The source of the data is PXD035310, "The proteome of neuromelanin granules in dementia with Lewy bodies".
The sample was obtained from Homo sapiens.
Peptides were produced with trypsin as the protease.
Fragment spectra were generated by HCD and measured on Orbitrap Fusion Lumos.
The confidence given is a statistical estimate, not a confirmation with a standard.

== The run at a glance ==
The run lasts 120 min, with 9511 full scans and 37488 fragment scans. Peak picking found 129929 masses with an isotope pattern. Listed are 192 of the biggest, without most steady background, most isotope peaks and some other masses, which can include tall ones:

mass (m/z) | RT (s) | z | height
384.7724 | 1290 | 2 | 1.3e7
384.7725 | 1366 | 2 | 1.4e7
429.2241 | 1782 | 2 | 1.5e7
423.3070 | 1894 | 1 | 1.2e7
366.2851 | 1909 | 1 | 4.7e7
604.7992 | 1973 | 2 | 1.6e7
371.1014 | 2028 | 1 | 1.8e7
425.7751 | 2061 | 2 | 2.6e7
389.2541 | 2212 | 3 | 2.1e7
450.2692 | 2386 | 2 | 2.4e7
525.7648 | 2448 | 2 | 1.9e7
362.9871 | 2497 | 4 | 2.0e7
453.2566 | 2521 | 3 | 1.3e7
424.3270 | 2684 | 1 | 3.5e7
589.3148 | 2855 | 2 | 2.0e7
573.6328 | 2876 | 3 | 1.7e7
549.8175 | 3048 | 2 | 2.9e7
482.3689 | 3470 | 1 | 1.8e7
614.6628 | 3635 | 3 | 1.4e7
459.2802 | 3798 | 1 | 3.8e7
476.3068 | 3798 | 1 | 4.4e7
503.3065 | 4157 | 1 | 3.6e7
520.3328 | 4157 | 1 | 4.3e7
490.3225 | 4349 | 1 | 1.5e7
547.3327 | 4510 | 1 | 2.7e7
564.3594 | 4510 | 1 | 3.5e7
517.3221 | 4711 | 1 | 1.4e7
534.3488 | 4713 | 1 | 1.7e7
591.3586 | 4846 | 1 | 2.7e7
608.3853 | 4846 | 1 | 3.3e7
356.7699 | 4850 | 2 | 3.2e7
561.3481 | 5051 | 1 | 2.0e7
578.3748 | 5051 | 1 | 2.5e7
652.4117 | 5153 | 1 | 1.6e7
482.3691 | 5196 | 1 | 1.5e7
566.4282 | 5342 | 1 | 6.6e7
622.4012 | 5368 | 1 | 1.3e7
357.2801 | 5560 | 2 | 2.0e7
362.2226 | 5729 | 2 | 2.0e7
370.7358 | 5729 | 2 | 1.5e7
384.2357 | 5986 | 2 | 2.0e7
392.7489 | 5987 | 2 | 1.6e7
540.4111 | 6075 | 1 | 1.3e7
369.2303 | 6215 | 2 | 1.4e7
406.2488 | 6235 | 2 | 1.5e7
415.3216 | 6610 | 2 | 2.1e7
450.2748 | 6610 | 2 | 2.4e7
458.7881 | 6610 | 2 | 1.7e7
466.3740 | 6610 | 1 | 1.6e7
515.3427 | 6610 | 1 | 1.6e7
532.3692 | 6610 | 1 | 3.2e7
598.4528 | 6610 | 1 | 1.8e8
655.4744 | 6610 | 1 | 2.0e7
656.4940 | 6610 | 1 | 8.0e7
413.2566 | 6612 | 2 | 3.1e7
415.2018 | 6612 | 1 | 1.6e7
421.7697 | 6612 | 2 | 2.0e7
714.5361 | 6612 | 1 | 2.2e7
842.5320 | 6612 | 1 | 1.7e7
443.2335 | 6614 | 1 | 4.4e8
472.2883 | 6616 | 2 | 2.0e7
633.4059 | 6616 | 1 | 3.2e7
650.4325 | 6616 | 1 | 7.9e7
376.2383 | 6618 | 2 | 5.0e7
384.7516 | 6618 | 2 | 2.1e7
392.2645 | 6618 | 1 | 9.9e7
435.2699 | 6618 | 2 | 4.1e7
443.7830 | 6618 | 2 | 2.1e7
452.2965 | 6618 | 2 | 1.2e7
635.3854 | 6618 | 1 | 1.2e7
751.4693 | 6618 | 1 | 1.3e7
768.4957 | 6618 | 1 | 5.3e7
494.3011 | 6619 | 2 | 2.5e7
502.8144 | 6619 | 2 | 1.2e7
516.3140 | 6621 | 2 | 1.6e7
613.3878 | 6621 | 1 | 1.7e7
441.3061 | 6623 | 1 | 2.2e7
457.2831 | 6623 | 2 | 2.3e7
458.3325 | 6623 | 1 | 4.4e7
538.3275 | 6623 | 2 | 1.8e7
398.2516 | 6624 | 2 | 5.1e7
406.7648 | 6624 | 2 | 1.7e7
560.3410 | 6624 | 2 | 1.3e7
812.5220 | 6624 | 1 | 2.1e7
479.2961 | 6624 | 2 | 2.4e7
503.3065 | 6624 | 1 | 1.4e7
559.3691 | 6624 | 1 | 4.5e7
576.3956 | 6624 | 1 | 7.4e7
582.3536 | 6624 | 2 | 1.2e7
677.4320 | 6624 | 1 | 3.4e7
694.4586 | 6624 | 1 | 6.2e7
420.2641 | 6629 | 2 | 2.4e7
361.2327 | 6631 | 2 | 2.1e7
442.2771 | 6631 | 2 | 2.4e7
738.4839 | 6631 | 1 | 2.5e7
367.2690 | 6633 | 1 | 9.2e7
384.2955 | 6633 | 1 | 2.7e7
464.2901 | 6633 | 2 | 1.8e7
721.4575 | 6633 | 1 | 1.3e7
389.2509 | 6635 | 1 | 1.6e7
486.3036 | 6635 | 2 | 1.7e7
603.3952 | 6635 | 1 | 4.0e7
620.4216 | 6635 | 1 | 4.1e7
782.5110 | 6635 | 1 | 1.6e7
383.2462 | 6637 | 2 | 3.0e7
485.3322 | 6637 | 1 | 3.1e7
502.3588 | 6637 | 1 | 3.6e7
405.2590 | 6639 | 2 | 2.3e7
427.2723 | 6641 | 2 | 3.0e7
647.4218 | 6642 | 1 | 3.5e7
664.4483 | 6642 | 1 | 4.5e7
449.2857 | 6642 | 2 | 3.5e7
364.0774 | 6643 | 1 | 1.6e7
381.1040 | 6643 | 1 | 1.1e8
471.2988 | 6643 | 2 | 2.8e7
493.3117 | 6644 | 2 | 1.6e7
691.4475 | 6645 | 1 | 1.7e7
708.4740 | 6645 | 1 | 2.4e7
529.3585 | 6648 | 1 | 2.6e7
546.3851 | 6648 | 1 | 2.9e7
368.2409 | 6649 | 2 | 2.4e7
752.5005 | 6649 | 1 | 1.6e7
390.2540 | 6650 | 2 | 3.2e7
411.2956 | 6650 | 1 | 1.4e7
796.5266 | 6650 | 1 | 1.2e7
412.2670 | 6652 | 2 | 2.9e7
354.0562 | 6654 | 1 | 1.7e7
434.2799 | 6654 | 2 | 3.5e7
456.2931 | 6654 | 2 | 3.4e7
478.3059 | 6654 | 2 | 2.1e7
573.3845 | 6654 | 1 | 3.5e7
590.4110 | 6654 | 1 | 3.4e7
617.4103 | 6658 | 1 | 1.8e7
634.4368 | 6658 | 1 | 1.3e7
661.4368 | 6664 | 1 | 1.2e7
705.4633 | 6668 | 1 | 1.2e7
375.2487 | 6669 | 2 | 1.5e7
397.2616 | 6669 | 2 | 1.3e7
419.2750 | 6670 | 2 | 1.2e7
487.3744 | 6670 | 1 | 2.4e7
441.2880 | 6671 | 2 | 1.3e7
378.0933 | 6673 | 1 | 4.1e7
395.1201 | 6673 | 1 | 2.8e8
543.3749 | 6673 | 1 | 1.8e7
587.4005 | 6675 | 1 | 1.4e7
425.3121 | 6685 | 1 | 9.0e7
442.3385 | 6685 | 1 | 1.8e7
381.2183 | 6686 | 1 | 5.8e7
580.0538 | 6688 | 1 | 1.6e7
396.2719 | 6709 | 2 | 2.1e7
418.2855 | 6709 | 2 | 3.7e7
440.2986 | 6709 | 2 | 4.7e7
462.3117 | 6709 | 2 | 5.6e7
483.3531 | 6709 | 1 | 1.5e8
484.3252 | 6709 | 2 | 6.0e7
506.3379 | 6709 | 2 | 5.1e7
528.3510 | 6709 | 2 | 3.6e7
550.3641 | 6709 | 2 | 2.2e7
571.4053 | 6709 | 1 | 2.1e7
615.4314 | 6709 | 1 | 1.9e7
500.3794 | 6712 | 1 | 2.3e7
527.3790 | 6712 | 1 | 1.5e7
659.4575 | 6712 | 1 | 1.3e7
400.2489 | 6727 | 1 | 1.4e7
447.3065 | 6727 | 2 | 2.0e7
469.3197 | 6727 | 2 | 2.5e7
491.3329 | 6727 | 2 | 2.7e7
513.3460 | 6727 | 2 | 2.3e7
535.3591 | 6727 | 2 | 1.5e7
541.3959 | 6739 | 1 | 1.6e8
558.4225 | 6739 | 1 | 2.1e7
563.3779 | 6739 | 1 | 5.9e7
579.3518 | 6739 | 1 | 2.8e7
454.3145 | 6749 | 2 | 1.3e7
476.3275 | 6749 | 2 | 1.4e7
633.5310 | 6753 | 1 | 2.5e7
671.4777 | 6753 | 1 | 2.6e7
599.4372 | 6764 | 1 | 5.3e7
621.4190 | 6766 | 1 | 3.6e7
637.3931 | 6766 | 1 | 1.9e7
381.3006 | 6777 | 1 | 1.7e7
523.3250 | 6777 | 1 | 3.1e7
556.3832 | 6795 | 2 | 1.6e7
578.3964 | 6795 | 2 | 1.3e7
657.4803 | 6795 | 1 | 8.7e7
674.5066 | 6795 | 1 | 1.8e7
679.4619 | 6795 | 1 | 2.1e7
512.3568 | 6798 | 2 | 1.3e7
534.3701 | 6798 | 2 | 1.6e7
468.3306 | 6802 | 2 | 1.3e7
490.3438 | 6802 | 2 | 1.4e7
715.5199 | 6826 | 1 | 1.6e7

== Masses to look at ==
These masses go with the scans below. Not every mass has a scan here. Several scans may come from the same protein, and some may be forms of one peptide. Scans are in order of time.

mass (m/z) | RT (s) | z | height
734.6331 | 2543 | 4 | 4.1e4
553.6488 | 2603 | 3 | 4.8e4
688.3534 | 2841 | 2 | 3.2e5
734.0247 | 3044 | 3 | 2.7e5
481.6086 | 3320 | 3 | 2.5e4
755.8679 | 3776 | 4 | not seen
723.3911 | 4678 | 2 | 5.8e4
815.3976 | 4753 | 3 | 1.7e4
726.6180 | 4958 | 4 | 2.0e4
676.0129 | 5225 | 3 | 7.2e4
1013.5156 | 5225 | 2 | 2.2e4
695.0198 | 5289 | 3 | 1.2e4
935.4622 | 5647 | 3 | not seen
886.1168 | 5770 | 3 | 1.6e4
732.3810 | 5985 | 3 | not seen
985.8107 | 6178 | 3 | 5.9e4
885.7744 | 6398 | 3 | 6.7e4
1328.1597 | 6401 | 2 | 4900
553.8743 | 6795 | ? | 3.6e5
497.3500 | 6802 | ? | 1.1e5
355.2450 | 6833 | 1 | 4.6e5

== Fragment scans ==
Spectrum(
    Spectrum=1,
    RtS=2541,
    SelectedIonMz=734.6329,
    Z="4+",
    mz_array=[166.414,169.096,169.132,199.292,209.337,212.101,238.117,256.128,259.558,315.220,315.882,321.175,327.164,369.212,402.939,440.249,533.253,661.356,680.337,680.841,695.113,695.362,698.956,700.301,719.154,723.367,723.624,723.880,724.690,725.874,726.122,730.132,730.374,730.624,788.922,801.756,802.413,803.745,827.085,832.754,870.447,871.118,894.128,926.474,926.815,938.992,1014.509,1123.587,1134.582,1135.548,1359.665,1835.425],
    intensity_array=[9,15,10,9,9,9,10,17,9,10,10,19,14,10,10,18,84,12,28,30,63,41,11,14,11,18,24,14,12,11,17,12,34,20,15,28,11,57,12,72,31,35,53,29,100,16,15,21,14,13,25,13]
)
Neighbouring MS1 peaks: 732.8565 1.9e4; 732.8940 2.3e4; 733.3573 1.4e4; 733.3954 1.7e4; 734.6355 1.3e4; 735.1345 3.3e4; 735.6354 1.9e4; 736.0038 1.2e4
Ion assignments:
321.175: y3 +SSK
533.253: y5 +PD
1359.665: y13
680.337: y13^2
1014.509: y19^2
803.745: y22^3 +PQR
832.754: y23^3 +S
870.447: y24^3 +L
894.128: y25^3 +A
926.474: y26^3 +P
695.113: y26^4
256.128: b2 +(cam)-TP
327.164: b3 +A
440.249: b4 +L
788.922: b14^2
801.756: b22^3
238.117: b2-H2O
730.132: precursor-H2O^4
730.374: precursor-NH3^4
169.096: int. PA
369.212: int. PALS
680.841: y13^2 M+1
695.362: y26^4 M+1
730.624: precursor-NH3^4 M+1
Best hit: (cam)-TPALSPQRPLTTQQPQSGTLKDPDSSK [40%]; anything else [60%]

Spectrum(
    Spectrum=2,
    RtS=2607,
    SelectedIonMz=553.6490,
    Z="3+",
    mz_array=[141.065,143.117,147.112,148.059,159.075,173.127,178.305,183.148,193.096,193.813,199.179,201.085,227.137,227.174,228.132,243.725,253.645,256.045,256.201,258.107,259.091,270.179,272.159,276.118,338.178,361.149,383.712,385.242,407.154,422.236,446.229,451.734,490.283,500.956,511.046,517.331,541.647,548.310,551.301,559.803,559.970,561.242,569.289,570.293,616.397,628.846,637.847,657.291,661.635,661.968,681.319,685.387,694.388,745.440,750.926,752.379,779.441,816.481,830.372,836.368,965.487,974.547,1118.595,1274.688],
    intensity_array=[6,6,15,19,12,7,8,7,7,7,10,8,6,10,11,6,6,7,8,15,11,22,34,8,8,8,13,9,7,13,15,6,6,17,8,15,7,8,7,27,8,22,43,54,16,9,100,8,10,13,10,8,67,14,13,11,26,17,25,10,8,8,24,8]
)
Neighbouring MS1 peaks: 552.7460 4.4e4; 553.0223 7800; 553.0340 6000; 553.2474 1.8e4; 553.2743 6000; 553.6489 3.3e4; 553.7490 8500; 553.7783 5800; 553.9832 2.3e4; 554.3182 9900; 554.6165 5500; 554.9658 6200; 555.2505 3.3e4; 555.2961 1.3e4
Ion assignments:
147.112: y1 +K
517.331: y4 +ELK
616.397: y5 +V
745.440: y6 +E
816.481: y7 +A
974.547: y9 +GT
1118.595: y11 +GS
559.803: y11^2
1274.688: y12 +K(fo)
637.847: y12^2
694.388: y13^2 +I
750.926: y14^2 +L
500.956: y14^3
779.441: y15^2 +G
159.075: b2 +TG
272.159: b3 +L
385.242: b4 +I
685.387: b7 +K(fo)GS
628.846: y12-H2O^2
141.065: b2-H2O
199.179: int. LI-CO
201.085: int. AE
227.174: int. LI
270.179: int. IK(fo)
Best hit: TGLIK(fo)GSGTAEVELKK [90%]

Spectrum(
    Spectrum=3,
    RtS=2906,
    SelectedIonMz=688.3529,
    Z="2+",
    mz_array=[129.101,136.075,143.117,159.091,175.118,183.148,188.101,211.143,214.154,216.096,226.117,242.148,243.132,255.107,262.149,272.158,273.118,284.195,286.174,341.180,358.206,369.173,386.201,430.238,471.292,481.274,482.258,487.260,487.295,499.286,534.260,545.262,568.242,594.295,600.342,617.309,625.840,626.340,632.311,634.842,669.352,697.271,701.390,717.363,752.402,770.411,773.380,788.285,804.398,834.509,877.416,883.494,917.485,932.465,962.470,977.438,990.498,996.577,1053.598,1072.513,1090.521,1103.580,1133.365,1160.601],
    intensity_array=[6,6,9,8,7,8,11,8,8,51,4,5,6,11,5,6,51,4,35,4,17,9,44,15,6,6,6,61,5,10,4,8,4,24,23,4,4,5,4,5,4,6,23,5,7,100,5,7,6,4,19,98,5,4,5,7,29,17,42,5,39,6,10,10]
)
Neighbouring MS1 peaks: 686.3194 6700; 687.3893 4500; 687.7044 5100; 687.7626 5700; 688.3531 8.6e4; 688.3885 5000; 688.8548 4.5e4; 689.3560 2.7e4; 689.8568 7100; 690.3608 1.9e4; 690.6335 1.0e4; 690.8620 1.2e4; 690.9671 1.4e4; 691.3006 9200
Ion assignments: none made
Best hit: unidentified

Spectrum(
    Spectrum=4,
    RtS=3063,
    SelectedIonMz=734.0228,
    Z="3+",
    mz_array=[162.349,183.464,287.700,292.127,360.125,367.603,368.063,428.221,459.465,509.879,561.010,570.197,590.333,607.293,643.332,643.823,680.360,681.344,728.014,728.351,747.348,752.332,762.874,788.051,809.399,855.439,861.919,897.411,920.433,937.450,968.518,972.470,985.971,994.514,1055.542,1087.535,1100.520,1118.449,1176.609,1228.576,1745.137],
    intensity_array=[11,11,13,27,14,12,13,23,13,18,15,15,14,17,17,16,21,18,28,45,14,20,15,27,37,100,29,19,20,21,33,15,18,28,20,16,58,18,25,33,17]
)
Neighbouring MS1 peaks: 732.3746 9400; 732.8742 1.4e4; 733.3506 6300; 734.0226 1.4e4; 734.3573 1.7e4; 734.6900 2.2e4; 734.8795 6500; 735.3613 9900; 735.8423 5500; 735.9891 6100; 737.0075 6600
Ion assignments:
680.360: y6
809.399: y7 +E
937.450: y8 +Q
1228.576: y11 +GAY
643.332: b5
972.470: b8 +NSQ
1100.520: b10 +GA
920.433: y8-NH3
752.332: b13-NH3^2
728.014: precursor-H2O^3
728.351: precursor-NH3^3
292.127: int. GAY
Best hit: (cam)-KQTIDNSQGAYQEAFDISK [25%]; K(cam)QTIDNSQGAYQEAFDISK [5%]; anything else [70%]

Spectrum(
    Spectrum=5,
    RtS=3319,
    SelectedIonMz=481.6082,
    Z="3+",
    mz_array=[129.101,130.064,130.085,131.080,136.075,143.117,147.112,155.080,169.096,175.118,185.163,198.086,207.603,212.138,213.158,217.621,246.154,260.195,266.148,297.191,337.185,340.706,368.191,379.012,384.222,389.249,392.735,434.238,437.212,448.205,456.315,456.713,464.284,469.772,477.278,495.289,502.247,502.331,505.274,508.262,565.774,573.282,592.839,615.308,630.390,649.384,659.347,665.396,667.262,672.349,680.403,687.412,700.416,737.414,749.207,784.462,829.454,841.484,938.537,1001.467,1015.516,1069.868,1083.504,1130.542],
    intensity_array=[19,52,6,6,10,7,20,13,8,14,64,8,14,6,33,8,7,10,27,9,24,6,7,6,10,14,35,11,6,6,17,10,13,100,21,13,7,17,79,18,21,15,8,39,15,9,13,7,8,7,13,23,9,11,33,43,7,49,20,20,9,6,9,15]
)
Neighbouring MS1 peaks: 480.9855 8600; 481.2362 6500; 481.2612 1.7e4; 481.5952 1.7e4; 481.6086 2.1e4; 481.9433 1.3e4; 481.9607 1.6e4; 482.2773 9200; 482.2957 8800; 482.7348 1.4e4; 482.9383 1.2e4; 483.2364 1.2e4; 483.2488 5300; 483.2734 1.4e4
Ion assignments: none made
Best hit: no confident match

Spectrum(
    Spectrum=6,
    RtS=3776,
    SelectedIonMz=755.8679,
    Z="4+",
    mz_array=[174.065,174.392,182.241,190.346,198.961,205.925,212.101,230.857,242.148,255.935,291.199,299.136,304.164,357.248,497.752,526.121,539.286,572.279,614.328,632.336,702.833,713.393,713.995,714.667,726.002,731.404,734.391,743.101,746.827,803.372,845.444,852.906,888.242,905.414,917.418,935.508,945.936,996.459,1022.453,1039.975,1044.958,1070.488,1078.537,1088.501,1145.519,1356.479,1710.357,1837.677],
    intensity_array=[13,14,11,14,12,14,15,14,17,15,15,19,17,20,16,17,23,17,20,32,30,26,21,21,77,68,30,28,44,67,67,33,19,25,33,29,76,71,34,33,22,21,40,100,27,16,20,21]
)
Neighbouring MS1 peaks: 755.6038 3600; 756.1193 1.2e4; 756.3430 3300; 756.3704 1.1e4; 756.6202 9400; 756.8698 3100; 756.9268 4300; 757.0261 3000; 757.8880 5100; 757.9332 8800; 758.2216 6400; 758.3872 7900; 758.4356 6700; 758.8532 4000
Ion assignments:
905.414: y8
746.827: y13^2
803.372: y14^2 +I
852.906: y15^2 +V
917.418: y16^2 +E
945.936: y17^2 +G
996.459: y18^2 +T
1039.975: y19^2 +S
1088.501: y20^2 +P
726.002: y20^3
1145.519: y21^2 +N
632.336: b5
731.404: b6 +V
845.444: b7 +N
614.328: b5-H2O
713.393: b6-H2O
212.101: int. NP
Best hit: (cam)-KTFPTVNPSTGEVIC(cam)QVAEGDKEDVDK [15%]; K(cam)TFPTVNPSTGEVIC(cam)QVAEGDKEDVDK [10%]; anything else [75%]

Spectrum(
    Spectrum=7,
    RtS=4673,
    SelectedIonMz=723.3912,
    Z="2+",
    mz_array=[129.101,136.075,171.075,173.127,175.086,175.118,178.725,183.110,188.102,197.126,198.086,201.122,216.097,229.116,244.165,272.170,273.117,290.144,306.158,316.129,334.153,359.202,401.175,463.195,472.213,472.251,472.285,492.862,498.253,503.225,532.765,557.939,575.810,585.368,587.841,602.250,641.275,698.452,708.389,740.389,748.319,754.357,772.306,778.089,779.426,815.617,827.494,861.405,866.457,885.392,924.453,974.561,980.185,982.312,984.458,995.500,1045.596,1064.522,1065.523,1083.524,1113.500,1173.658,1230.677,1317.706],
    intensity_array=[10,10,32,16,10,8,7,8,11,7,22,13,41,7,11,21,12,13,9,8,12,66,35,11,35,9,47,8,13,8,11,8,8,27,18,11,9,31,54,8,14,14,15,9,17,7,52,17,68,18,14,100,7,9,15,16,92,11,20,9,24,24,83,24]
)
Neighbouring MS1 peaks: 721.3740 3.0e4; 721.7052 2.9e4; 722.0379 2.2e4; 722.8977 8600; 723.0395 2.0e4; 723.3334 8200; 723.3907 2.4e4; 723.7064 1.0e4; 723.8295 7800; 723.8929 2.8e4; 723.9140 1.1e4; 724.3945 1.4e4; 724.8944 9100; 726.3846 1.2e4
Ion assignments:
175.118: y1 +R
272.170: y2 +P
359.202: y3 +S
472.285: y4 +L
585.368: y5 +I
698.452: y6 +L
827.494: y7 +E
974.561: y8 +F
1045.596: y9 +A
1173.658: y10 +Q
1230.677: y11 +G
1317.706: y12 +S
216.097: b2 +(cam)-AS
273.117: b3 +G
401.175: b4 +Q
472.213: b5 +A
748.319: b7 +FE
861.405: b8 +L
198.086: b2-H2O
602.250: b6-NH3
188.102: a2
173.127: int. LS-CO
183.110: int. LS-H2O
201.122: int. LS
Best hit: (cam)-ASGQAFELILSPR [90%]

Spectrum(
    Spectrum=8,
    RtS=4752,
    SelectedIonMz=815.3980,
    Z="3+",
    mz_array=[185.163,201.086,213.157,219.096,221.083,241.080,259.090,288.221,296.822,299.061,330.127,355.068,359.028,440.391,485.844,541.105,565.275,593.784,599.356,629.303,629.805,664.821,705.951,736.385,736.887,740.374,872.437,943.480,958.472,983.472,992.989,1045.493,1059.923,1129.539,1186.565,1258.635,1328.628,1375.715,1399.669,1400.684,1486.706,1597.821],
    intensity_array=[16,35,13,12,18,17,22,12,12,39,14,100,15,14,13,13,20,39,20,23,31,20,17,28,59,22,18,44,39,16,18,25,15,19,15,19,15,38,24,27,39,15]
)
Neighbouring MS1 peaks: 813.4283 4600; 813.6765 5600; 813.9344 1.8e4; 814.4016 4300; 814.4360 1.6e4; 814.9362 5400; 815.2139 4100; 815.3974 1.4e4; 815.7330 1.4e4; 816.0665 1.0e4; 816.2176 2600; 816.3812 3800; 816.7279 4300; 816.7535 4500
Ion assignments:
219.096: y2 +EA
958.472: y9
1045.493: y10 +S
872.437: b8
943.480: b9 +A
1129.539: b11 +GE
565.275: b11^2
1186.565: b12 +G
593.784: b12^2
629.303: b13^2 +A
1328.628: b14 +A
664.821: b14^2
1399.669: b15 +A
1486.706: b16 +S
201.086: y2-H2O
330.127: y3-H2O
983.472: b10-NH3
241.080: int. EE-H2O
259.090: int. EE
629.805: b13^2 M+1
1400.684: b15 M+1
Best hit: RLSLESEGAGEGAAASPELSALEEA [90%]

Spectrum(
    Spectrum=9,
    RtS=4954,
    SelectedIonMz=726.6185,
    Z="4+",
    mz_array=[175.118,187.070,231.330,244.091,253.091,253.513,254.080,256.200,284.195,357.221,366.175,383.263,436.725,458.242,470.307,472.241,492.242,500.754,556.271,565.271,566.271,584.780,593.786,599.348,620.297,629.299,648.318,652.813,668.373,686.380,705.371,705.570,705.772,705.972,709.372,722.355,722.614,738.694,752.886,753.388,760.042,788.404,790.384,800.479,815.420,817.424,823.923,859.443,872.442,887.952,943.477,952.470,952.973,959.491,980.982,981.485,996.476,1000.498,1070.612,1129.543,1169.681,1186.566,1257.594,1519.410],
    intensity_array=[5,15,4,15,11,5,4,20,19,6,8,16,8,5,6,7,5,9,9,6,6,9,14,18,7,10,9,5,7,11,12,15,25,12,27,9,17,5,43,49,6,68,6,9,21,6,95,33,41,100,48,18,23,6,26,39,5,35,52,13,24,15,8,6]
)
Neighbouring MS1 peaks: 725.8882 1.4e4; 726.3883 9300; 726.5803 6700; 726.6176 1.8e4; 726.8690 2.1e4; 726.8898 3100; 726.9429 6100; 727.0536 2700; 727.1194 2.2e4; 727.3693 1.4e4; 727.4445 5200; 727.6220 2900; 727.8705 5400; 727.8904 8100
Against scan 8, this peptide measures about 459.27 Da heavier. Recurring here: that scan's b8, b9, b11, b11^2, b12, b12^2 and b13^2.
Ion assignments:
175.118: y1 +R
709.372: y12^2
752.886: y13^2 +S
788.404: y14^2 +A
823.923: y15^2 +A
859.443: y16^2 +A
887.952: y17^2 +G
952.470: y18^2 +E
980.982: y19^2 +G
357.221: b3 +RLS
470.307: b4 +L
599.348: b5 +E
686.380: b6 +S
815.420: b7 +E
872.442: b8 +G
436.725: b8^2
943.477: b9 +A
472.241: b9^2
1000.498: b10 +G
500.754: b10^2
1129.543: b11 +E
565.271: b11^2
1186.566: b12 +G
593.786: b12^2
1257.594: b13 +A
629.299: b13^2
790.384: y6-NH3
668.373: b6-H2O
492.242: b10-NH3^2
556.271: b11-H2O^2
584.780: b12-H2O^2
620.297: b13-H2O^2
722.355: precursor-NH3^4
187.070: int. EG
244.091: int. GEG
753.388: y13^2 M+1
952.973: y18^2 M+1
981.485: y19^2 M+1
Best hit: RLSLESEGAGEGAAASPELSALEEAFRR [99%]

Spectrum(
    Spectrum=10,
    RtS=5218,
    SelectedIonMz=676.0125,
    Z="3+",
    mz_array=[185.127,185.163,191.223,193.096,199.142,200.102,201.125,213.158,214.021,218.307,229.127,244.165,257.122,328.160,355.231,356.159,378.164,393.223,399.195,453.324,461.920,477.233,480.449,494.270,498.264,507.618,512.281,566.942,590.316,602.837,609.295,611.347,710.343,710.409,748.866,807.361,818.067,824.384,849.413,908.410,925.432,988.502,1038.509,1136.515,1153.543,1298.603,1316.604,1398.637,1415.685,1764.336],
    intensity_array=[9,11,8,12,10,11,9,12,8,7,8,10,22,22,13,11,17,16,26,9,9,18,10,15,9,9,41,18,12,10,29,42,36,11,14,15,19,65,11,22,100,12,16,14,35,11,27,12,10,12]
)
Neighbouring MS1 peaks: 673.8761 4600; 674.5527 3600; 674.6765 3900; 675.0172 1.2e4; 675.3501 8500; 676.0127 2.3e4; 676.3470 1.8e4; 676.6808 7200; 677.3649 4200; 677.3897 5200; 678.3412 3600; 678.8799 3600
Ion assignments:
393.223: y3 +FAR
494.270: y4 +T
609.295: y5 +D
710.343: y6 +T
824.384: y7 +N
925.432: y8 +T
1038.509: y9 +I
1153.543: y10 +D
1316.604: y11 +Y
257.122: b3 +GAQ
328.160: b4 +A
399.195: b5 +A
512.281: b6 +I
611.347: b7 +V
710.409: b8 +V
988.502: b10 +YD
807.361: y7-NH3
908.410: y8-NH3
1136.515: y10-NH3
1298.603: y11-H2O
1398.637: y12-NH3
748.866: y13-H2O^2
229.127: a3
185.127: int. AI
185.163: int. IV-CO
199.142: int. VV
200.102: int. AQ
213.158: int. IV
355.231: int. AAIV
378.164: int. VYD
477.233: int. VVYD
Best hit: GAQAAIVVYDITNTDTFAR [99%]

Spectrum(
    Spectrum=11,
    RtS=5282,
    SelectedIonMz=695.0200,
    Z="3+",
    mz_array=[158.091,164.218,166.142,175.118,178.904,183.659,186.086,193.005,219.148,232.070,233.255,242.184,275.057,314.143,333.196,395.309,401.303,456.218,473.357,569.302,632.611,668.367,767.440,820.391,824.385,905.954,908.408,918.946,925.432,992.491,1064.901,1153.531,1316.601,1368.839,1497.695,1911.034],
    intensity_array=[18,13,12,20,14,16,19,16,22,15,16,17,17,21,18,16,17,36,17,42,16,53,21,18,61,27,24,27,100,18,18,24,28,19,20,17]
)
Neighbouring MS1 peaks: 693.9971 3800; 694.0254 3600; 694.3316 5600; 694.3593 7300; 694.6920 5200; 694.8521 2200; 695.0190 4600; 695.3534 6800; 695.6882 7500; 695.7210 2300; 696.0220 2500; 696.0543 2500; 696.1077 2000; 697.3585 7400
Compared with scan 10, this peptide measures about 57.02 Da heavier. Recurring here: that scan's y7, y8, y10 and y11. Moved by the same mass: scan 10's b3 to 314.143, b5 to 456.218, b6 to 569.302, b7 to 668.367, b8 to 767.440.
Ion assignments:
175.118: y1 +R
824.385: y7
925.432: y8 +T
1153.531: y10 +DI
1316.601: y11 +Y
186.086: b2 +(cam)-GA
314.143: b3 +Q
456.218: b5 +AA
569.302: b6 +I
668.367: b7 +V
767.440: b8 +V
908.408: y8-NH3
1497.695: y13-NH3
158.091: a2
Best hit: (cam)-GAQAAIVVYDITNTDTFAR [70%]; anything else [30%]

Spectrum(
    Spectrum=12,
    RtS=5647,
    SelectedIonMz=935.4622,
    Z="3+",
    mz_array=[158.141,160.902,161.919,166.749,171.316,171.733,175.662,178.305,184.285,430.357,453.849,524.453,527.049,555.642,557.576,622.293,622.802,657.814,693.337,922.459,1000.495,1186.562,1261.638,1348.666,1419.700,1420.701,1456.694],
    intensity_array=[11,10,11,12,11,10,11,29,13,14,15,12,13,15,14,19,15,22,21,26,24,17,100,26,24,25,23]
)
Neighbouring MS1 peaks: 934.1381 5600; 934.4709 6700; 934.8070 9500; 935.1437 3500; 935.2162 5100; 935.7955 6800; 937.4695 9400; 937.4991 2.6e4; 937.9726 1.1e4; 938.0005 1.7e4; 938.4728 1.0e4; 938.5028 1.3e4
Ion assignments:
922.459: y8
1261.638: y11 +PEL
1348.666: y12 +S
1419.700: y13 +A
1000.495: b9
1186.562: b11 +GE
622.293: b12^2 +G
657.814: b13^2 +A
693.337: b14^2 +A
1456.694: b15 +A
622.802: y11-NH3^2
1420.701: y13 M+1
Best hit: (cam)-RLSLESEGAGEGAAASPELSALEEAFR [30%]; anything else [70%]

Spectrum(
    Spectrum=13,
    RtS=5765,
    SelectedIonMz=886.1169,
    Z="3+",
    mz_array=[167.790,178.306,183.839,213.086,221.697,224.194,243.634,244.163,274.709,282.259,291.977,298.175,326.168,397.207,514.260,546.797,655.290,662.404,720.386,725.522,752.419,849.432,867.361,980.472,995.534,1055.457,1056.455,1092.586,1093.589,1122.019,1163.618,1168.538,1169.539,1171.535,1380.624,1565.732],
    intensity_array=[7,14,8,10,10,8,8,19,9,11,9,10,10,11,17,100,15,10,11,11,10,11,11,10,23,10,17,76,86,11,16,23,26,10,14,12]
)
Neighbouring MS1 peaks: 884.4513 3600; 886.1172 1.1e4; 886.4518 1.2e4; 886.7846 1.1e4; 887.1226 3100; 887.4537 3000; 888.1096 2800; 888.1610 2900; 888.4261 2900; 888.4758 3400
Ion assignments:
244.163: y2 +PK
995.534: y9
1092.586: y10 +P
546.797: y10^2
1163.618: y11 +A
514.260: b5
1055.457: b10
1168.538: b11 +L
1380.624: b13 +PD
213.086: int. PD
298.175: int. VTP
326.168: int. LPD
397.207: int. PDIA
655.290: int. PGEEEL
1093.589: y10 M+1
1169.539: b11 M+1
Best hit: (cam)-GTGLQPGEEELPDIAPPLVTPDEPK [25%]; anything else [75%]

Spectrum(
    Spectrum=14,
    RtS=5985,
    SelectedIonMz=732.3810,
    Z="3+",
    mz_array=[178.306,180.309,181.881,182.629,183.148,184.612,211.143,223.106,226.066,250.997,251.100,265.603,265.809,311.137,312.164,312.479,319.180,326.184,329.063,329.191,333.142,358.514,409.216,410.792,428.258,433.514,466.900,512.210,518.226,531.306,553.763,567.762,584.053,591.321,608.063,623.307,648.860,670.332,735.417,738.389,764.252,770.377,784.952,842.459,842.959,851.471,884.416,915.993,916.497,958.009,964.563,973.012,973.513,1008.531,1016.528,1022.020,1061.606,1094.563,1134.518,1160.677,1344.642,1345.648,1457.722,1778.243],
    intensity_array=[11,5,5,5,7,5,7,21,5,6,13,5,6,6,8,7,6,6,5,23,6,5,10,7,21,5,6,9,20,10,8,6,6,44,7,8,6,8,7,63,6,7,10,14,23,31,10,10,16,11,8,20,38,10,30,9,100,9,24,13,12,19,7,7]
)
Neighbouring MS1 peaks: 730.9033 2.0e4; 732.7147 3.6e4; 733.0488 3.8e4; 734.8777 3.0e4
Ion assignments:
329.191: y3 +PGR
428.258: y4 +V
591.321: y5 +Y
738.389: y6 +F
851.471: y7 +I
964.563: y8 +L
1061.606: y9 +P
531.306: y9^2
1160.677: y10 +V
735.417: y13^2 +ATH
784.952: y14^2 +V
842.459: y15^2 +D
915.993: y16^2 +F
973.012: y17^2 +N
1016.528: y18^2 +S
251.100: b2 +YS
512.210: b4 +NF
518.226: b9^2
1134.518: b10 +V
567.762: b10^2
1344.642: b12 +PL
1457.722: b13 +I
312.164: y3-NH3
223.106: a2
183.148: int. PL-CO
211.143: int. PL
311.137: int. FY
409.216: int. VATH
842.959: y15^2 M+1
916.497: y16^2 M+1
973.513: y17^2 M+1
1345.648: b12 M+1
Best hit: YSNFDVATHVPLIFYVPGR [99%]

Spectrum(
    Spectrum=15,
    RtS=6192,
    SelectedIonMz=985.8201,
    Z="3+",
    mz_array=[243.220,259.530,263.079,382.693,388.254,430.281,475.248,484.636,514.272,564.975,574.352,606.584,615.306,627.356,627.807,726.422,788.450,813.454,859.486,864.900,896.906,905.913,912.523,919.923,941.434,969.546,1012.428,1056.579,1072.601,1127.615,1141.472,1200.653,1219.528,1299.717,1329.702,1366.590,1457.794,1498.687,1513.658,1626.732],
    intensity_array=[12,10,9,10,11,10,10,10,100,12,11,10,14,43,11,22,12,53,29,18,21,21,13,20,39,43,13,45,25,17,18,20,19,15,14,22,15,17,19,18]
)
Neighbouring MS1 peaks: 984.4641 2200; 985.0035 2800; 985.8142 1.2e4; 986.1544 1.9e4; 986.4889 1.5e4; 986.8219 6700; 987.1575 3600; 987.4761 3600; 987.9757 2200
Ion assignments:
514.272: y4
627.356: y5 +L
726.422: y6 +V
813.454: y7 +S
912.523: y8 +V
969.546: y9 +G
1056.579: y10 +S
1127.615: y11 +A
1329.702: y13 +TT
615.306: b6
1219.528: b11
1366.590: b12 +F
1513.658: b13 +F
1626.732: b14 +L
905.913: b16-H2O^2
941.434: b17-H2O^2
Best hit: DK(cam)ASGVC(cam)IDSEFFLTTASGVSVLPQNR [20%]; D(cam)KASGVC(cam)IDSEFFLTTASGVSVLPQNR [15%]; (cam)-DKASGVC(cam)IDSEFFLTTASGVSVLPQNR [15%]; anything else [50%]

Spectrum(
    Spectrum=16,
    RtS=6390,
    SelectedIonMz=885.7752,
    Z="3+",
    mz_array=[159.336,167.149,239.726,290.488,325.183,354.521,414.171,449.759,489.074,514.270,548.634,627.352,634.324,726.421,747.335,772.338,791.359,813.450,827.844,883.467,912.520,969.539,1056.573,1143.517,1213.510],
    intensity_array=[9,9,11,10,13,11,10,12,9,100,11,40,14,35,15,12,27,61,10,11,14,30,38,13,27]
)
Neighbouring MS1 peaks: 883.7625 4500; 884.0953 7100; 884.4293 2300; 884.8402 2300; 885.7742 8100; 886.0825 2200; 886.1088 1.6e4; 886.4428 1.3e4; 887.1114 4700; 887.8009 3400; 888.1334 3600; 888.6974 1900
Ion assignments:
514.270: y4
627.352: y5 +L
726.421: y6 +V
813.450: y7 +S
912.520: y8 +V
969.539: y9 +G
1056.573: y10 +S
1213.510: b11
Best hit: ASGVC(cam)IDSEFFLTTASGVSVLPQNR [90%]

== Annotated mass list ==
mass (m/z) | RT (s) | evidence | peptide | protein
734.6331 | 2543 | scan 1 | (cam)-TPALSPQRPLTTQQPQSGTLKDPDSSK (only a guess) | SYN2, if the peptide is right
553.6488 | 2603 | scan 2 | TGLIK(fo)GSGTAEVELKK | PKM
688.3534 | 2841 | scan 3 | unknown | -
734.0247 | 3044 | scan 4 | (cam)-KQTIDNSQGAYQEAFDISK (only a guess) | YWHAQ, if the peptide is right
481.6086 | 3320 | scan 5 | unknown | -
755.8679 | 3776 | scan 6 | (cam)-KTFPTVNPSTGEVIC(cam)QVAEGDKEDVDK (only a guess) | ALDH2, if the peptide is right
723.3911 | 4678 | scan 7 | (cam)-ASGQAFELILSPR | STMN1
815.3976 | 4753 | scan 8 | RLSLESEGAGEGAAASPELSALEEA | TPPP
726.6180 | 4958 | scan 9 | RLSLESEGAGEGAAASPELSALEEAFRR | TPPP
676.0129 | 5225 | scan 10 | GAQAAIVVYDITNTDTFAR | RAB5C
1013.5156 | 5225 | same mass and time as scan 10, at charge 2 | GAQAAIVVYDITNTDTFAR | RAB5C
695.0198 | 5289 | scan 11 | (cam)-GAQAAIVVYDITNTDTFAR (uncertain) | RAB5C, if the peptide is right
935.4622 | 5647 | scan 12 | (cam)-RLSLESEGAGEGAAASPELSALEEAFR (only a guess) | TPPP, if the peptide is right
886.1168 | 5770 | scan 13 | (cam)-GTGLQPGEEELPDIAPPLVTPDEPK (only a guess) | USP5, if the peptide is right
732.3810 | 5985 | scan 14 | YSNFDVATHVPLIFYVPGR | IDS
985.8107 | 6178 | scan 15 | DK(cam)ASGVC(cam)IDSEFFLTTASGVSVLPQNR (only a guess) | SCRN1, if the peptide is right
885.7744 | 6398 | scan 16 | ASGVC(cam)IDSEFFLTTASGVSVLPQNR | SCRN1
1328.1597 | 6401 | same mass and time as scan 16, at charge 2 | ASGVC(cam)IDSEFFLTTASGVSVLPQNR | SCRN1
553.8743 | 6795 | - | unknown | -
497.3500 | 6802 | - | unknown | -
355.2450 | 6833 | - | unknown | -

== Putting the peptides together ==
- Scans 8 and 9: 2 peptides of Tubulin polymerization-promoting protein (TPPP, O94811). These scans cover residues 30-57 of its 219 residues. Scan 12 may belong here too.